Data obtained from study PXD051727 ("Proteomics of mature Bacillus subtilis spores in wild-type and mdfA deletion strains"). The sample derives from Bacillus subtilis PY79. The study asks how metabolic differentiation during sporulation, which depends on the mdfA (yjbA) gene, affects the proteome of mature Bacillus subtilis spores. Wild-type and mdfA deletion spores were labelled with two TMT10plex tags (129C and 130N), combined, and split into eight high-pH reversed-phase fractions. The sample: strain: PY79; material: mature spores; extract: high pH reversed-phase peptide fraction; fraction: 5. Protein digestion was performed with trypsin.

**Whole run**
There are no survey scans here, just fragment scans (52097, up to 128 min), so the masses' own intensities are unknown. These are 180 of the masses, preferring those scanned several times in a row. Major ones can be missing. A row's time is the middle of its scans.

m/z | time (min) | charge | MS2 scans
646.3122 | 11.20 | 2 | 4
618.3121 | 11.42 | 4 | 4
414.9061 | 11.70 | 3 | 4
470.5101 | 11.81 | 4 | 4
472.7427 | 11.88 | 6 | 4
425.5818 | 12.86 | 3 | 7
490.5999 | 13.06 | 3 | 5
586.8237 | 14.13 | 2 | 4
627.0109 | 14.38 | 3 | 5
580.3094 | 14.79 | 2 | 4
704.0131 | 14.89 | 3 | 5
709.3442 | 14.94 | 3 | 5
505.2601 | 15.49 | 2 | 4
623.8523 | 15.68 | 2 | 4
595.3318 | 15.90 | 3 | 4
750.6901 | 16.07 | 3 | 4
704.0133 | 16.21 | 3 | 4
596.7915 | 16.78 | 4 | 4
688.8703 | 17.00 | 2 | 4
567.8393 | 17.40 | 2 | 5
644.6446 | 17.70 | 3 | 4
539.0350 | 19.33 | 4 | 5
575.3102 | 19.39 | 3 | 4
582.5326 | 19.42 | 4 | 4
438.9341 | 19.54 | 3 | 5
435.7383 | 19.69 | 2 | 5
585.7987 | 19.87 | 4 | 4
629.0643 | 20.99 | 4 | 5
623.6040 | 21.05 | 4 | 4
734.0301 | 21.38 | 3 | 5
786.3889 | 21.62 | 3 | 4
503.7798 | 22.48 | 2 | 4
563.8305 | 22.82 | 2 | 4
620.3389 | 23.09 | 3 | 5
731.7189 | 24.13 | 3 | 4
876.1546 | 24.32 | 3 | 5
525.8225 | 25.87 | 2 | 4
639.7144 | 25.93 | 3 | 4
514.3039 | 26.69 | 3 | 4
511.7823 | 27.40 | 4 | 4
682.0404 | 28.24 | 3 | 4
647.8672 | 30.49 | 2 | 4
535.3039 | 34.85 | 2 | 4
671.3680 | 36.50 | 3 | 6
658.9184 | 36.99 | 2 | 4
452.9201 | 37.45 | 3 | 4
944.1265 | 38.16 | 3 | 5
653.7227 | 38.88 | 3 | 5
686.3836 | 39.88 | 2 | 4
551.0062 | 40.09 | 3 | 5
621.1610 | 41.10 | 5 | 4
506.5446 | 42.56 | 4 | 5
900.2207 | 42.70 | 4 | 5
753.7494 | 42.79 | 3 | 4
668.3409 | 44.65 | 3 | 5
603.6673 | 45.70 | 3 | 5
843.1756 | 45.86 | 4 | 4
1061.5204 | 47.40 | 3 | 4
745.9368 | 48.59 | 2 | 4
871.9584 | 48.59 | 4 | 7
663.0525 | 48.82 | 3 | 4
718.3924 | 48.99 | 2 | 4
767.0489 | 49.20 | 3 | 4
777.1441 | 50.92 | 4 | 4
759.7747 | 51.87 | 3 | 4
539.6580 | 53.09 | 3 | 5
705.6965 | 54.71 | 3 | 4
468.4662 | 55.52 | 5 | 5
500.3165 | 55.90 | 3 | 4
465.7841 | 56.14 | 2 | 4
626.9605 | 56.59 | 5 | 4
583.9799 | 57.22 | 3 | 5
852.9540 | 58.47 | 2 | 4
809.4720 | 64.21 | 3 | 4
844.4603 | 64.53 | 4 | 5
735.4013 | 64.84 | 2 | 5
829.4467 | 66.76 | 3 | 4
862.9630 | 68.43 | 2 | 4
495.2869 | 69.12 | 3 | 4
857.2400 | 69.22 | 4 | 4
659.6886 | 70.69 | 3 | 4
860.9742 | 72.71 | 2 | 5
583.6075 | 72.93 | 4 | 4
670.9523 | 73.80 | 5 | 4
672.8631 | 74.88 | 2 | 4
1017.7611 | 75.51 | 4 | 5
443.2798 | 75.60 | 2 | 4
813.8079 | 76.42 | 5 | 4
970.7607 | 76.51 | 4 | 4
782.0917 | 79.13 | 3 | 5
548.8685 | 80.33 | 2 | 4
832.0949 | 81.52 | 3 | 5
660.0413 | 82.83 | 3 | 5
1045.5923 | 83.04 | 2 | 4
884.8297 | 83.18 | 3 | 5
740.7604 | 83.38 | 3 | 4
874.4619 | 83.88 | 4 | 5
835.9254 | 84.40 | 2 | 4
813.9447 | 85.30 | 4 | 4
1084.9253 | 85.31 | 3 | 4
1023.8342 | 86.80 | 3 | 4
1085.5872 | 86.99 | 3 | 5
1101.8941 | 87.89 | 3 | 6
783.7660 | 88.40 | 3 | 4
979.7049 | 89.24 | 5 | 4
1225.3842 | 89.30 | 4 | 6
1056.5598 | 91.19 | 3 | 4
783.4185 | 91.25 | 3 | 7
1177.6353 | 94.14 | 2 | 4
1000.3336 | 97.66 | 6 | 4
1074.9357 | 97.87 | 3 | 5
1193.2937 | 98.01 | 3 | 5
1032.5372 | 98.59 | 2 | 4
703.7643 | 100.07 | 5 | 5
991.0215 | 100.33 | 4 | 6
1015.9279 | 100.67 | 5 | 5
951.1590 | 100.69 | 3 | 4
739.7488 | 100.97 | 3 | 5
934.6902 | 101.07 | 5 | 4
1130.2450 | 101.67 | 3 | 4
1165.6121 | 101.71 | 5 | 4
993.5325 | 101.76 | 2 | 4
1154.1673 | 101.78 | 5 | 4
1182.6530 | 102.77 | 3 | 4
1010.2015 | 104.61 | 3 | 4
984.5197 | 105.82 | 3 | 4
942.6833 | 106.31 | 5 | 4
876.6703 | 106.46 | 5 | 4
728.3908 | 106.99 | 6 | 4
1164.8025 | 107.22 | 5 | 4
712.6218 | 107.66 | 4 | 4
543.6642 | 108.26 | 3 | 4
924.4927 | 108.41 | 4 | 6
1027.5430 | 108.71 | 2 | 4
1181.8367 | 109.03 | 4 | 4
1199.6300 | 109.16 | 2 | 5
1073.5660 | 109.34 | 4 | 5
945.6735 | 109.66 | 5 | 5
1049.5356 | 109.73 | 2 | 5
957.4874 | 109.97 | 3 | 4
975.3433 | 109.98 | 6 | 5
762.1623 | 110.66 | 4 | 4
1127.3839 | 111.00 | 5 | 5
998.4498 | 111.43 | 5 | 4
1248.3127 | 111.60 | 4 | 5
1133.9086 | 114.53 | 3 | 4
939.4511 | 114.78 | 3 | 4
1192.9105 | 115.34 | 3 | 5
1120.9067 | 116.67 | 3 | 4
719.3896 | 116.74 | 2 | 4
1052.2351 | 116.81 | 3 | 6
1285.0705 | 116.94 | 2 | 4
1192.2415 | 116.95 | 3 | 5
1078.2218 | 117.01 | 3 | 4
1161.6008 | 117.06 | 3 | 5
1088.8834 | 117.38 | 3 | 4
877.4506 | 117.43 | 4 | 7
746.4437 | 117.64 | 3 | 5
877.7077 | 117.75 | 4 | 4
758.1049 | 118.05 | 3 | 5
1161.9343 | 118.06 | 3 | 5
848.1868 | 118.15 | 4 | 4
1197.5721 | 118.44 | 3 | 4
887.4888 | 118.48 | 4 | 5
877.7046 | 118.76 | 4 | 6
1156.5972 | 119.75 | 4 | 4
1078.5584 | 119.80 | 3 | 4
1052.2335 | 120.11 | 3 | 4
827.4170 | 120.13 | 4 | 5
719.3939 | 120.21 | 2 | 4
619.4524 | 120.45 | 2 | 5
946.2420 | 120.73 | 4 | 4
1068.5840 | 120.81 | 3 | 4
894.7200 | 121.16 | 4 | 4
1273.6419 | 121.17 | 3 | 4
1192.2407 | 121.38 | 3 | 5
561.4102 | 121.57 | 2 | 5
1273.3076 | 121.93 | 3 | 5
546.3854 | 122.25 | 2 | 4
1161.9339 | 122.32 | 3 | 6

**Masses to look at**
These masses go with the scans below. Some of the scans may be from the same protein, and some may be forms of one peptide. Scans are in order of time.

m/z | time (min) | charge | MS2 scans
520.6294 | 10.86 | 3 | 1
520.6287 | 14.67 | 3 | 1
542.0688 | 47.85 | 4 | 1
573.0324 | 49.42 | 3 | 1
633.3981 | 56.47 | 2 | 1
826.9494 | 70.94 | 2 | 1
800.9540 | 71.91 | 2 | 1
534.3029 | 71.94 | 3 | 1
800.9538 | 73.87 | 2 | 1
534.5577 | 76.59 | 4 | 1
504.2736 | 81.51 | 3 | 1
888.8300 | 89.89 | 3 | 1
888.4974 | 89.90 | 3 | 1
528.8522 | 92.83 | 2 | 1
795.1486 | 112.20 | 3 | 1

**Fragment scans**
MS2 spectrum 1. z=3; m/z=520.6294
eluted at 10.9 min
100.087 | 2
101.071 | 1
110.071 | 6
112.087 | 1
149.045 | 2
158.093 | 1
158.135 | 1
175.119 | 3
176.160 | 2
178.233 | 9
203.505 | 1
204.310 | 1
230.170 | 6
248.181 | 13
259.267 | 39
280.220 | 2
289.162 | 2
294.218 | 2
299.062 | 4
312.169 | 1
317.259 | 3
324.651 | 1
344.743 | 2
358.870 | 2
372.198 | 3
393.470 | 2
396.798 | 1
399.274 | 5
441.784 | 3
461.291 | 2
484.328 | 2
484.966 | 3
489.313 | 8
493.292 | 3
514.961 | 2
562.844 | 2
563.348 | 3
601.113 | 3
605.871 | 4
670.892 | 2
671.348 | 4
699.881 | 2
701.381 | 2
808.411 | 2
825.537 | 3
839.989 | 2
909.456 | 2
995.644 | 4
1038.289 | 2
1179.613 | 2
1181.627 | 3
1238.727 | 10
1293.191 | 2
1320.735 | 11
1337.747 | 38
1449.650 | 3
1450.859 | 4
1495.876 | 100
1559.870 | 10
Peak identities: y1 at 175.119 | b1 2+ at 294.218 | b2 2+ at 344.743 | b3 at 825.537 | b4 2+ at 441.784 | b5 at 995.644 | b6 2+ at 562.844 | b7 at 1238.727 | y1-NH3 at 158.093 | y3-CH4SO at 372.198 | y6-CH4SO at 671.348 | y7-CH4SO at 808.411 | y8-CH4SO at 909.456 | b5-H2O 2+ at 489.313 | precursor-NH3 3+ at 514.961 | precursor at 1559.870 | imm. H at 110.071 | imm. R-NH3 at 112.087 | tag ion at 230.170
Sequence: (+229.16)-K(+229.16)THGLENM(+15.99)R (90%)
Source protein: Teichoic acid poly(glycerol phosphate) polymerase (tagF, P13485)

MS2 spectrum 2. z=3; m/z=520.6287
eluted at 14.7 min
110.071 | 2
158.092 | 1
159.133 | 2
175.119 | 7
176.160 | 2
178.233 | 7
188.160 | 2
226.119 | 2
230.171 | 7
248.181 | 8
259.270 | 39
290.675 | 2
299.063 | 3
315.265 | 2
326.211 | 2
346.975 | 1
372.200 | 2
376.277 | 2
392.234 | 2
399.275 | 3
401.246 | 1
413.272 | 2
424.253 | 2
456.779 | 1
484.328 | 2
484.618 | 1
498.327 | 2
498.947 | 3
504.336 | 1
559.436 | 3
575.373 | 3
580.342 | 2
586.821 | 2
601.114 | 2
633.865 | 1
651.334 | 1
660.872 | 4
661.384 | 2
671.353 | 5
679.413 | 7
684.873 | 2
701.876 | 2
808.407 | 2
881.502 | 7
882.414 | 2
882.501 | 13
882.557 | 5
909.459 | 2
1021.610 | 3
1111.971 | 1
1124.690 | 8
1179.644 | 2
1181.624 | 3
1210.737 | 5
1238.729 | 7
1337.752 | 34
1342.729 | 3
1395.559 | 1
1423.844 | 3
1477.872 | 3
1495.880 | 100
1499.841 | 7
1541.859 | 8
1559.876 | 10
Peak identities: y1 at 175.119 | b3 2+ at 413.272 | b4 at 882.557 | b5 2+ at 498.327 | b6 at 1124.690 | b7 at 1238.729 | y1-NH3 at 158.092 | y3-CH4SO at 372.200 | y6-CH4SO at 671.353 | y7-CH4SO at 808.407 | y8-CH4SO at 909.459 | b8-NH3 2+ at 684.873 | a1 at 559.436 | a7 at 1210.737 | precursor at 1559.876 | imm. H at 110.071 | tag ion at 230.171
Sequence: (+229.16)-K(+229.16)THGLENM(+15.99)R (90%)
Source protein: Teichoic acid poly(glycerol phosphate) polymerase (tagF, P13485)

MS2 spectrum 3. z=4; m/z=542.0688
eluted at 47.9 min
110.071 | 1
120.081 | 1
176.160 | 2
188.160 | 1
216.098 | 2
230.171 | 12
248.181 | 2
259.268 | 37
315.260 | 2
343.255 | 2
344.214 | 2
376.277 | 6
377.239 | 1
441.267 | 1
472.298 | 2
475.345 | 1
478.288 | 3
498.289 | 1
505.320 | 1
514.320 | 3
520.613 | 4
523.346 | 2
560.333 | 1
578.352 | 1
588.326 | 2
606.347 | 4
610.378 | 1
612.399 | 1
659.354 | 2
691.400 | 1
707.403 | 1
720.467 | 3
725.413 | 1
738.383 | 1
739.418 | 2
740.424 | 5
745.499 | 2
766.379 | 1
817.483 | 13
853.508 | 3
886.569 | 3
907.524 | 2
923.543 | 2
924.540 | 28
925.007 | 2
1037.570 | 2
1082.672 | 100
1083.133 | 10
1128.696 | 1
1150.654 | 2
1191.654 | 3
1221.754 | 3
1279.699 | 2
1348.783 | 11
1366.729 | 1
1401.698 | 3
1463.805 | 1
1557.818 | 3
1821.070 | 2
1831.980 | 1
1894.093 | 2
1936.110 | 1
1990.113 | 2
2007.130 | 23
Peak identities: y6 at 886.569 | y8 at 1128.696 | y10 at 1348.783 | y11 at 1463.805 | y12 at 1821.070 | b3 at 817.483 | b5 at 1037.570 | b6 at 1150.654 | b7 at 1279.699 | b8 at 1366.729 | b11 at 1894.093 | y3-NH3 at 612.399 | precursor 2+ at 1083.133 | tag ion at 230.171
Sequence: (+229.16)-DK(+229.16)N(+0.98)GYLESLGK(+229.16)PR (90%)
Source protein: Flotillin-like protein FloT (floT, O32076)

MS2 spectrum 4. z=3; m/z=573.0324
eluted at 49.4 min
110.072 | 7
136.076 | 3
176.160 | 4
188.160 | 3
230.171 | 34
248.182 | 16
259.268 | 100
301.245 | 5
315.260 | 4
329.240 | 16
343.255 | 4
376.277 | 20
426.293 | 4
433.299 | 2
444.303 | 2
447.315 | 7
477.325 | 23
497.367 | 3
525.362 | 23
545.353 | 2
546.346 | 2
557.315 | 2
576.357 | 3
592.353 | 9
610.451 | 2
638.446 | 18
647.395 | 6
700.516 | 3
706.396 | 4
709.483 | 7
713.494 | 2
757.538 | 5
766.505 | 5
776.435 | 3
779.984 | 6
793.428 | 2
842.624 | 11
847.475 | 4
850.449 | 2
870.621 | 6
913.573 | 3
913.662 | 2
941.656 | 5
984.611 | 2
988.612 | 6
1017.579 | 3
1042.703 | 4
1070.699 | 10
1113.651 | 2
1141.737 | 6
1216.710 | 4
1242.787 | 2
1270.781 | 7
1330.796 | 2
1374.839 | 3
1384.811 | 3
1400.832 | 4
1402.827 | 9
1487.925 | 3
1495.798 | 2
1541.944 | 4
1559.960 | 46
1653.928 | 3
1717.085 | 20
Peak identities: y1 at 376.277 | y2 at 447.315 | y3 at 576.357 | y4 at 647.395 | y5 at 776.435 | y6 at 847.475 | y8 at 1017.579 | y9 at 1374.839 | b1 at 343.255 | b2 at 700.516 | b3 at 757.538 | b4 at 870.621 | b5 at 941.656 | b6 at 1070.699 | b7 at 1141.737 | b8 at 1270.781 | a1 at 315.260 | a4 at 842.624 | a5 at 913.662 | a6 at 1042.703 | a8 at 1242.787 | precursor at 1717.085 | tag ion at 230.171
Sequence: (+229.16)-LK(+229.16)GLAEAEAK(+229.16) (99%)
Source protein: Flotillin-like protein FloT (floT, O32076)

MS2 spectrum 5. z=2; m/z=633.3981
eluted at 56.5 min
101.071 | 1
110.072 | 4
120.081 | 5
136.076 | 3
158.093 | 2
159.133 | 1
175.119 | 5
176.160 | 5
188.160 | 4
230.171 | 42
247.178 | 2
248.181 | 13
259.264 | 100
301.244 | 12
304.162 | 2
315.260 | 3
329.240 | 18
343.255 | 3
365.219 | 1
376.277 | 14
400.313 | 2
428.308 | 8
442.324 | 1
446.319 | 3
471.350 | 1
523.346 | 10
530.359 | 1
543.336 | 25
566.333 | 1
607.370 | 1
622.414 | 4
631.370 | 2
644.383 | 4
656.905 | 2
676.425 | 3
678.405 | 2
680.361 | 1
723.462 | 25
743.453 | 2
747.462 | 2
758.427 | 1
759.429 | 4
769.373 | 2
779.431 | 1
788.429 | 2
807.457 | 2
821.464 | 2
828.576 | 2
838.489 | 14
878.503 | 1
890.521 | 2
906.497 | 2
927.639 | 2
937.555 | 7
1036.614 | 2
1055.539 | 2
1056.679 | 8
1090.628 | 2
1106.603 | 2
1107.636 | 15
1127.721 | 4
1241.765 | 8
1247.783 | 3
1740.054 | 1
Peak identities: y1 at 376.277 | y2 at 523.346 | y3 at 622.414 | y4 at 723.462 | y5 at 838.489 | y6 at 937.555 | b1 at 329.240 | b2 at 428.308 | b3 at 543.336 | b4 at 644.383 | b5 at 743.453 | b6 at 890.521 | y5-NH3 at 821.464 | a1 at 301.244 | a2 at 400.313 | imm. F at 120.081 | tag ion at 230.171
Sequence: (+229.16)-VVN(+0.98)TVFK(+229.16) (99%)
Source protein: Teichoic acid poly(glycerol phosphate) polymerase (tagF, P13485)

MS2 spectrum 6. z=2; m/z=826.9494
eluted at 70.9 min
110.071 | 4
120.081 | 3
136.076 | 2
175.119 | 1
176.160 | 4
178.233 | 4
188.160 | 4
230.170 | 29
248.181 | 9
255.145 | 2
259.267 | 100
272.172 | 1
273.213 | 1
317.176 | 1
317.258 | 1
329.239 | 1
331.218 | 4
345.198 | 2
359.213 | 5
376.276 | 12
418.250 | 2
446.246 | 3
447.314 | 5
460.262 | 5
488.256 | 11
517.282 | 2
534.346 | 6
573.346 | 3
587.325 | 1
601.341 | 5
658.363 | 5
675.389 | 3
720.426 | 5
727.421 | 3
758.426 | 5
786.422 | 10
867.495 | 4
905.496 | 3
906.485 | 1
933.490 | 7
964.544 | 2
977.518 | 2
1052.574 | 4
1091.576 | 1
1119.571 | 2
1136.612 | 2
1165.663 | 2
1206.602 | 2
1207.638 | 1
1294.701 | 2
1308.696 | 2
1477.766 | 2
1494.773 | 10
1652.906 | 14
Peak identities: y1 at 376.276 | y2 at 447.314 | y3 at 534.346 | y4 at 720.426 | y5 at 867.495 | y7 at 1052.574 | y8 at 1165.663 | y9 at 1294.701 | b1 at 359.213 | b2 at 488.256 | b3 at 601.341 | b4 at 658.363 | b5 at 786.422 | b6 at 933.490 | b7 at 1119.571 | b8 at 1206.602 | a1 at 331.218 | a2 at 460.262 | a3 at 573.346 | a5 at 758.426 | a6 at 905.496 | a7 at 1091.576 | precursor at 1652.906 | imm. F at 120.081 | tag ion at 230.170
Sequence: (+229.16)-EELGQFWSAK(+229.16) (90%)
Source protein: Negative transcriptional regulator PadR (padR, P94443)

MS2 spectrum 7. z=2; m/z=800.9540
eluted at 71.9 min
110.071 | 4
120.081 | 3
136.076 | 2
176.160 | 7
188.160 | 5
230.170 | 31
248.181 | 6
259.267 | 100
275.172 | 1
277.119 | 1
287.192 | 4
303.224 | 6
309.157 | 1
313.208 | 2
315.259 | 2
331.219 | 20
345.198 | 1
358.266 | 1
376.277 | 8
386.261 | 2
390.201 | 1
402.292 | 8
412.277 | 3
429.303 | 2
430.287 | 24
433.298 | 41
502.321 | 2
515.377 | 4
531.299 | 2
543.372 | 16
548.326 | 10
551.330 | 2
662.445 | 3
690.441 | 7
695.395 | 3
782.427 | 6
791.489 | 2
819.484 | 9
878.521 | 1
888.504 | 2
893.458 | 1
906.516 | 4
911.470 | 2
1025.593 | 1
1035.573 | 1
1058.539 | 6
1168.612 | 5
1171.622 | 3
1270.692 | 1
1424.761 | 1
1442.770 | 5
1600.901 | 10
Peak identities: y1 at 376.277 | y2 at 433.298 | y3 at 548.326 | y4 at 695.395 | y5 at 782.427 | y6 at 911.470 | y7 at 1058.539 | y8 at 1171.622 | y9 at 1270.692 | b1 at 331.219 | b2 at 430.287 | b3 at 543.372 | b4 at 690.441 | b5 at 819.484 | b6 at 906.516 | b8 at 1168.612 | y1-H2O at 358.266 | y3-NH3 at 531.299 | y6-H2O at 893.458 | b2-H2O at 412.277 | b6-H2O at 888.504 | b7-H2O at 1035.573 | a1 at 303.224 | a2 at 402.292 | a3 at 515.377 | a4 at 662.445 | a5 at 791.489 | a6 at 878.521 | precursor at 1600.901 | int(FE) at 277.119 | int(IFE) at 390.201 | imm. F at 120.081 | tag ion at 230.170
Sequence: (+229.16)-TVIFESFN(+0.98)GK(+229.16) (99%)
Source protein: Teichoic acid poly(glycerol phosphate) polymerase (tagF, P13485)

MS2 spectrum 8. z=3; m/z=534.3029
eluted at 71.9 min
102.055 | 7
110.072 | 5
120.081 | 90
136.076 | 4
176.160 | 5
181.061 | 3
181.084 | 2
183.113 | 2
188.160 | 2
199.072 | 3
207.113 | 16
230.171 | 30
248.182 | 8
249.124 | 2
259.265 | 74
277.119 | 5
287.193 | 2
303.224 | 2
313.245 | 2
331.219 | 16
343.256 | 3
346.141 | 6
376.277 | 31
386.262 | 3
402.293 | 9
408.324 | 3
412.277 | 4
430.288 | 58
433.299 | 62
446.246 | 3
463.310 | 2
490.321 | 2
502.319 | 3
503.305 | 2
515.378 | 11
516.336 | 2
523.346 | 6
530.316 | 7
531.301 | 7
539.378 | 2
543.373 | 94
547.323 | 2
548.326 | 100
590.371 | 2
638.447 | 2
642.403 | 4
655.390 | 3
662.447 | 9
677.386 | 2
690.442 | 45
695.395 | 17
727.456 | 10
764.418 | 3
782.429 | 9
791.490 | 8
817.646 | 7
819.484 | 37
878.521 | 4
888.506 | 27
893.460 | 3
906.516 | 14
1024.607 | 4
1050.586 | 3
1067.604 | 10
The same neutral mass as scan 7, at another charge and at about the same time. The peaks in common include scan 7's b4, b5, b6, y1, y2, y3, y4 and y5.
Peak identities: y1 at 376.277 | y2 at 433.299 | y3 at 548.326 | y4 at 695.395 | y5 at 782.429 | b1 at 331.219 | b2 at 430.288 | b3 at 543.373 | b4 at 690.442 | b5 at 819.484 | b6 at 906.516 | y3-H2O at 530.316 | y3-NH3 at 531.301 | y4-H2O at 677.386 | y5-H2O at 764.418 | y6-H2O at 893.460 | b2-H2O at 412.277 | b6-H2O at 888.506 | a1 at 303.224 | a2 at 402.293 | a3 at 515.378 | a4 at 662.447 | a5 at 791.490 | a6 at 878.521 | int(FE-CO) at 249.124 | int(FE) at 277.119 | imm. E at 102.055 | imm. F at 120.081 | tag ion at 230.171
Sequence: (+229.16)-TVIFESFN(+0.98)GK(+229.16) (99%)
Source protein: Teichoic acid poly(glycerol phosphate) polymerase (tagF, P13485)

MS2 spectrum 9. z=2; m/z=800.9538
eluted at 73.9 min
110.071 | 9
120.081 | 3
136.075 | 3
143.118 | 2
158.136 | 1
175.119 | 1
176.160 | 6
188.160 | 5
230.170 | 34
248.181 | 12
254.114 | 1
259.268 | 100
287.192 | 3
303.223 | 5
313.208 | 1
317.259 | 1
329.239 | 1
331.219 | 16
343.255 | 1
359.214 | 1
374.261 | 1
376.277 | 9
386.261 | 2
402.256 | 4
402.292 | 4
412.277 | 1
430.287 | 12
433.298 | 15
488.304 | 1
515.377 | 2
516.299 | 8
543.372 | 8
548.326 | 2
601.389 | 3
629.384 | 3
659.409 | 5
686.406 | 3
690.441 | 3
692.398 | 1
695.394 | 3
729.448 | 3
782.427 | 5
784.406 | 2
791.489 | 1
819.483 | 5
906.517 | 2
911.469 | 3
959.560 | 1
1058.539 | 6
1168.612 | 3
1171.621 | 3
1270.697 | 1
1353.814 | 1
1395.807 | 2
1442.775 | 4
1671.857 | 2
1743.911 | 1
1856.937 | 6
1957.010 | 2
Same precursor as scan 7, but 2 min later. The peaks in common include that scan's y2, y3, y4, y5, y6, y7, y8 and y9.
Peak identities: y1 at 376.277 | y2 at 433.298 | y3 at 548.326 | y4 at 695.394 | y5 at 782.427 | y6 at 911.469 | y7 at 1058.539 | y8 at 1171.621 | y9 at 1270.697 | b1 at 331.219 | b2 at 430.287 | b3 at 543.372 | b4 at 690.441 | b5 at 819.483 | b6 at 906.517 | b8 at 1168.612 | b2-H2O at 412.277 | a1 at 303.223 | a2 at 402.292 | a3 at 515.377 | a5 at 791.489 | imm. F at 120.081 | tag ion at 230.170
Sequence: (+229.16)-TVIFESFN(+0.98)GK(+229.16) (99%)
Source protein: Teichoic acid poly(glycerol phosphate) polymerase (tagF, P13485)

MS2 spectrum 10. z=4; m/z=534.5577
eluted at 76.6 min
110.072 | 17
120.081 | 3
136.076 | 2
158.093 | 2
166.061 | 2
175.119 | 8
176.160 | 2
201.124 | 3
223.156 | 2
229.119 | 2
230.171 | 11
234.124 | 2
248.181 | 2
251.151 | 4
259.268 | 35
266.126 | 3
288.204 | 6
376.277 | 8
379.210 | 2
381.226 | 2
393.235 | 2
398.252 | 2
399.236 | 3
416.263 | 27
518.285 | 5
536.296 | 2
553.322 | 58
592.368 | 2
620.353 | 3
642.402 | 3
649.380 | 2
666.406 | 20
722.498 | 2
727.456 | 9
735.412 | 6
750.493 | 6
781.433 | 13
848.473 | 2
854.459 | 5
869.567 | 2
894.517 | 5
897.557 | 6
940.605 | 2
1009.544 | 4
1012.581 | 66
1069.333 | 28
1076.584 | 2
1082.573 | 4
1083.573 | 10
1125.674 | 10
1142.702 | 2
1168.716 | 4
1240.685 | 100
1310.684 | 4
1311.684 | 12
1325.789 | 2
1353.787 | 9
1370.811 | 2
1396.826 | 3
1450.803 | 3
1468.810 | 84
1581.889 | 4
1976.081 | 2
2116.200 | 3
Peak identities: y1 at 175.119 | y2 at 288.204 | y3 at 416.263 | y4 at 553.322 | y5 at 666.406 | y6 at 781.433 | y7 at 894.517 | y8 at 1009.544 | b1 at 393.235 | b2 at 750.493 | b3 at 897.557 | b4 at 1012.581 | b5 at 1125.674 | b7 at 1353.787 | b8 at 1468.810 | b9 at 1581.889 | y1-NH3 at 158.093 | y3-H2O at 398.252 | y3-NH3 at 399.236 | y4-NH3 at 536.296 | y5-NH3 at 649.380 | b8-H2O at 1450.803 | a2 at 722.498 | a3 at 869.567 | a7 at 1325.789 | int(DL-CO) at 201.124 | int(LH-CO) at 223.156 | int(DL) at 229.119 | int(LH) at 251.151 | int(HQ) at 266.126 | int(LHQ) at 379.210 | imm. H at 110.072 | imm. F at 120.081 | imm. Y at 136.076 | tag ion at 230.171
Sequence: (+229.16)-YK(+229.16)FDLDLDLHQLR selected as M+1 (99%)
Source protein: Teichoic acid poly(glycerol phosphate) polymerase (tagF, P13485)

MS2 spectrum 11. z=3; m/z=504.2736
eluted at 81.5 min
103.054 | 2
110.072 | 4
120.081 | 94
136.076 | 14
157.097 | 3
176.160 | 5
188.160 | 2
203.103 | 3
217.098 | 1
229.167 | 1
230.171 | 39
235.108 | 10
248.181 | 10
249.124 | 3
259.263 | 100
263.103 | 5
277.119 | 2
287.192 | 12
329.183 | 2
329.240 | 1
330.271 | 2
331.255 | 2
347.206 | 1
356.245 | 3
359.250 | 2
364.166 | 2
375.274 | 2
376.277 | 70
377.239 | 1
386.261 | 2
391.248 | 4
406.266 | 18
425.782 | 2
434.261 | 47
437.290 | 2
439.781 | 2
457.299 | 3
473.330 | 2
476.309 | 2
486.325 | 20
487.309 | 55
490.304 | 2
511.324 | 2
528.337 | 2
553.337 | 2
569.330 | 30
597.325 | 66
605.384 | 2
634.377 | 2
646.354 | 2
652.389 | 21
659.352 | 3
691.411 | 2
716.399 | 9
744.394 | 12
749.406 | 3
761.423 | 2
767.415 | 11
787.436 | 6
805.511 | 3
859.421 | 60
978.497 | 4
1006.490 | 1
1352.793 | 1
Peak identities: y1 at 376.277 | y3 at 652.389 | y4 at 767.415 | b1 at 287.192 | b2 at 434.261 | b3 at 597.325 | b4 at 744.394 | b5 at 859.421 | b6 at 1006.490 | y1-NH3 at 359.250 | y2-H2O at 487.309 | y3-H2O at 634.377 | y4-H2O at 749.406 | a2 at 406.266 | a3 at 569.330 | a4 at 716.399 | a6 at 978.497 | int(FD-CO) at 235.108 | int(FE-CO) at 249.124 | int(FD) at 263.103 | int(FE) at 277.119 | imm. F at 120.081 | imm. Y at 136.076 | tag ion at 230.171
Sequence: (+229.16)-GFYFDFEK(+229.16) (90%)
Source protein: Teichoic acid poly(glycerol phosphate) polymerase (tagF, P13485)

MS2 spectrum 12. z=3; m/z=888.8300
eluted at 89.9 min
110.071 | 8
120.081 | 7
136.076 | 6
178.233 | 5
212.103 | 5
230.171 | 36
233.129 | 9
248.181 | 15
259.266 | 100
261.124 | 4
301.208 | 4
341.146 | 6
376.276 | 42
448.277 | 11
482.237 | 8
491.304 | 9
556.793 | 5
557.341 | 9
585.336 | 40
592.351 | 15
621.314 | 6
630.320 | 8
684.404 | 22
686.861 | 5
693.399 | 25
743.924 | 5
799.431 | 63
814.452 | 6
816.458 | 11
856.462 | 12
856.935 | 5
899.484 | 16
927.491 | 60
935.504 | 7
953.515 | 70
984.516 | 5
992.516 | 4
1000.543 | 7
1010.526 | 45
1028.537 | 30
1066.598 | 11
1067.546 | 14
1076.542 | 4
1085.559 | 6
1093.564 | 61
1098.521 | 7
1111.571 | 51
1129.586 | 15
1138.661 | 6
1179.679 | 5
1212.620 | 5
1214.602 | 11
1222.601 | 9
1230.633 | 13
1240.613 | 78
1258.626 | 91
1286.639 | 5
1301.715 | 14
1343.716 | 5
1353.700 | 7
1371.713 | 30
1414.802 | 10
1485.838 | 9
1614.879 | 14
Peak identities: y1 at 376.276 | y2 at 491.304 | y3 at 592.351 | y4 at 693.399 | y5 at 856.462 | y6 at 953.515 | y7 at 1066.598 | y8 at 1179.679 | b1 at 301.208 | b2 at 448.277 | b3 at 585.336 | b4 at 684.404 | b5 at 799.431 | b6 at 927.491 | b7 at 1028.537 | b8 at 1129.586 | b9 at 1258.626 | b10 at 1371.713 | y6-H2O at 935.504 | b7-H2O at 1010.526 | b8-H2O at 1111.571 | b9-H2O at 1240.613 | b10-H2O at 1353.700 | a3 at 557.341 | a7 at 1000.543 | a9 at 1230.633 | a10 at 1343.716 | int(PY-CO) at 233.129 | int(PY) at 261.124 | imm. H at 110.071 | imm. F at 120.081 | imm. Y at 136.076 | tag ion at 230.171
Sequence: (+229.16)-AFHVDQTTELLILPYTTDK(+229.16) selected as M+1 (99%)
Source protein: Teichoic acid poly(glycerol phosphate) polymerase (tagF, P13485)

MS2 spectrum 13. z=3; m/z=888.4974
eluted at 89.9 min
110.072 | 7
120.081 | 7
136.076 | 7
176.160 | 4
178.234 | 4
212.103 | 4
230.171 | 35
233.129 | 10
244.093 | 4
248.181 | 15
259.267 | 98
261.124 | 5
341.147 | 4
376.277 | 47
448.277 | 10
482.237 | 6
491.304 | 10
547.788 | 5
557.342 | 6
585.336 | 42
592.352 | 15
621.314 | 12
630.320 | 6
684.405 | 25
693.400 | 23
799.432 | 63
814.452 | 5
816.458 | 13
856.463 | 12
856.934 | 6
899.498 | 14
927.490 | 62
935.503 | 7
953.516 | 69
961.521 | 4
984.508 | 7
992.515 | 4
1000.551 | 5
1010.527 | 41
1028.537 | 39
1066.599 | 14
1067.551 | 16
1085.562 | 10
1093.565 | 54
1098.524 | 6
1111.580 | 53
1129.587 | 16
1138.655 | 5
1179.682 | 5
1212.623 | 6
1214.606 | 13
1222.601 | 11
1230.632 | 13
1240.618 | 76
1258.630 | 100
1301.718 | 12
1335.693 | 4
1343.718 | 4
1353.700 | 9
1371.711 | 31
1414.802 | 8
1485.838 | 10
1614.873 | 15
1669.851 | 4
Peak identities: y1 at 376.277 | y2 at 491.304 | y3 at 592.352 | y4 at 693.400 | y5 at 856.463 | y6 at 953.516 | y7 at 1066.599 | y8 at 1179.682 | b2 at 448.277 | b3 at 585.336 | b4 at 684.405 | b5 at 799.432 | b6 at 927.490 | b7 at 1028.537 | b8 at 1129.587 | b9 at 1258.630 | b10 at 1371.711 | y6-H2O at 935.503 | b7-H2O at 1010.527 | b8-H2O at 1111.580 | b9-H2O at 1240.618 | b10-H2O at 1353.700 | a3 at 557.342 | a6 at 899.498 | a9 at 1230.632 | a10 at 1343.718 | int(PY-CO) at 233.129 | int(DQ) at 244.093 | int(PY) at 261.124 | imm. H at 110.072 | imm. F at 120.081 | imm. Y at 136.076 | tag ion at 230.171
Sequence: (+229.16)-AFHVDQTTELLILPYTTDK(+229.16) (99%)
Source protein: Teichoic acid poly(glycerol phosphate) polymerase (tagF, P13485)

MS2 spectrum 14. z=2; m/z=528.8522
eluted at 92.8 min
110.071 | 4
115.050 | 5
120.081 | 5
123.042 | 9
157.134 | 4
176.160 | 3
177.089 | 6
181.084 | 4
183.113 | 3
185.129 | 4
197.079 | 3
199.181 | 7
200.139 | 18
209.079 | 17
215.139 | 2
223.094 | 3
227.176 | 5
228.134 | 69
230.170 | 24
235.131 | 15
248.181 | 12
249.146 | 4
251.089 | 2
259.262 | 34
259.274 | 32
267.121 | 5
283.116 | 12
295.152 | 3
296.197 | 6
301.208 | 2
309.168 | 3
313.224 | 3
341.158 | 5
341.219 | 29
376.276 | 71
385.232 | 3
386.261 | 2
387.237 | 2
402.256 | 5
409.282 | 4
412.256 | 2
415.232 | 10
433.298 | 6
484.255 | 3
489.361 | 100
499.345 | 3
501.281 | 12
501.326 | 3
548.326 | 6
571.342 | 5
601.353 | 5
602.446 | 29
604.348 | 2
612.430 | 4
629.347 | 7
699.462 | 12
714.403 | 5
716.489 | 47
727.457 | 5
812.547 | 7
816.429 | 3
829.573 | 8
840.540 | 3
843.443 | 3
Peak identities: y1 at 376.276 | y2 at 489.361 | y3 at 602.446 | y4 at 716.489 | y5 at 829.573 | b2 at 228.134 | b3 at 341.219 | y4-NH3 at 699.462 | y5-NH3 at 812.547 | a2 at 200.139 | a3 at 313.224 | int(LL-CO) at 199.181 | int(LL) at 227.176 | tag ion at 230.170
Sequence: NLLNILK(+229.16) (55%) or NLNLILK(+229.16) (20%)
The peaks leave doubt about the order of one residue pair.

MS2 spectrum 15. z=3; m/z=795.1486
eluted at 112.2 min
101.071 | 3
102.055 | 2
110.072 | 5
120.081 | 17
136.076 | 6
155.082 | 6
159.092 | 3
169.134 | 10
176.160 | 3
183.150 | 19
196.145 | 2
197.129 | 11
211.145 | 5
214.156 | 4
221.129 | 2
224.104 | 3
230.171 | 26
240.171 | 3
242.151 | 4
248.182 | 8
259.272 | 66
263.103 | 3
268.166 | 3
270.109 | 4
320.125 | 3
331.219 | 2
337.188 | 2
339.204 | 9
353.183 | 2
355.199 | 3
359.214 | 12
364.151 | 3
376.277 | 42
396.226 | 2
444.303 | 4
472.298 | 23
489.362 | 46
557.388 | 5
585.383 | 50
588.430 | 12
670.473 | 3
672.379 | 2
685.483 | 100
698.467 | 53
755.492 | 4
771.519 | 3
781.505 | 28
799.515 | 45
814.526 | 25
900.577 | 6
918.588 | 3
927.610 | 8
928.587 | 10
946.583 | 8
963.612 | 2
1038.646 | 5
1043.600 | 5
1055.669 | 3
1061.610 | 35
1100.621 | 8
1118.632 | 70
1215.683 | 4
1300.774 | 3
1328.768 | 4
Peak identities: y1 at 376.277 | y2 at 489.362 | y3 at 588.430 | y4 at 685.483 | y5 at 814.526 | y6 at 927.610 | y7 at 1055.669 | b1 at 359.214 | b2 at 472.298 | b3 at 585.383 | b4 at 698.467 | b5 at 799.515 | b6 at 946.583 | b7 at 1061.610 | b8 at 1118.632 | b9 at 1215.683 | b10 at 1328.768 | y7-NH3 at 1038.646 | b5-H2O at 781.505 | b7-H2O at 1043.600 | b8-H2O at 1100.621 | a1 at 331.219 | a2 at 444.303 | a3 at 557.388 | a4 at 670.473 | a5 at 771.519 | a6 at 918.588 | a10 at 1300.774 | int(GP) at 155.082 | int(PV-CO) at 169.134 | int(PI-CO) at 183.150 | int(PV) at 197.129 | int(PI) at 211.145 | int(IQ-CO) at 214.156 | int(IQ) at 242.151 | int(FD) at 263.103 | int(GPI) at 268.166 | int(DGP) at 270.109 | int(FDG) at 320.125 | int(PIQ) at 339.204 | int(TFD) at 364.151 | int(GPIQ) at 396.226 | imm. Q at 101.071 | imm. E at 102.055 | imm. F at 120.081 | tag ion at 230.171
Sequence: (+229.16)-ELLLTFDGPIQIEPVLK(+229.16) (99%)
Source protein: Isochorismate synthase MenF (menF, P23973)

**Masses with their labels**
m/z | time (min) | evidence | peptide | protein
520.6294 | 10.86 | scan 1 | (+229.16)-K(+229.16)THGLENM(+15.99)R | tagF
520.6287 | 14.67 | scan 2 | (+229.16)-K(+229.16)THGLENM(+15.99)R | tagF
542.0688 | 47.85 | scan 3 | (+229.16)-DK(+229.16)N(+0.98)GYLESLGK(+229.16)PR | floT
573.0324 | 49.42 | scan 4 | (+229.16)-LK(+229.16)GLAEAEAK(+229.16) | floT
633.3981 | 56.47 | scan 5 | (+229.16)-VVN(+0.98)TVFK(+229.16) | tagF
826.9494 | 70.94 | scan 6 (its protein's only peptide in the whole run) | (+229.16)-EELGQFWSAK(+229.16) | padR (rests on one peptide)
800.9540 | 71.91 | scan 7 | (+229.16)-TVIFESFN(+0.98)GK(+229.16) | tagF
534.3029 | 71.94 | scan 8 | (+229.16)-TVIFESFN(+0.98)GK(+229.16) | tagF
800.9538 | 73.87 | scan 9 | (+229.16)-TVIFESFN(+0.98)GK(+229.16) | tagF
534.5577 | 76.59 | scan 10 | (+229.16)-YK(+229.16)FDLDLDLHQLR selected as M+1 | tagF
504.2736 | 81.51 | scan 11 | (+229.16)-GFYFDFEK(+229.16) | tagF
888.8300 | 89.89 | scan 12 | (+229.16)-AFHVDQTTELLILPYTTDK(+229.16) selected as M+1 | tagF
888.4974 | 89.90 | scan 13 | (+229.16)-AFHVDQTTELLILPYTTDK(+229.16) | tagF
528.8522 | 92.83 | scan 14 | NLLNILK(+229.16) (uncertain) | -
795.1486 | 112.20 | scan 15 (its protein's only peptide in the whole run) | (+229.16)-ELLLTFDGPIQIEPVLK(+229.16) | menF (rests on one peptide)

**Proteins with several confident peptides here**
- Scans 1, 2, 5, 7, 8, 9, 10, 11, 12 and 13: 6 peptides of Teichoic acid poly(glycerol phosphate) polymerase (tagF, P13485). These scans cover residues 140-158, 227-235, 383-392, 586-598, 681-688 and 738-744 of its 746 residues.
- Scans 3 and 4: 2 peptides of Flotillin-like protein FloT (floT, O32076). These scans cover residues 191-203 and 386-395 of its 509 residues.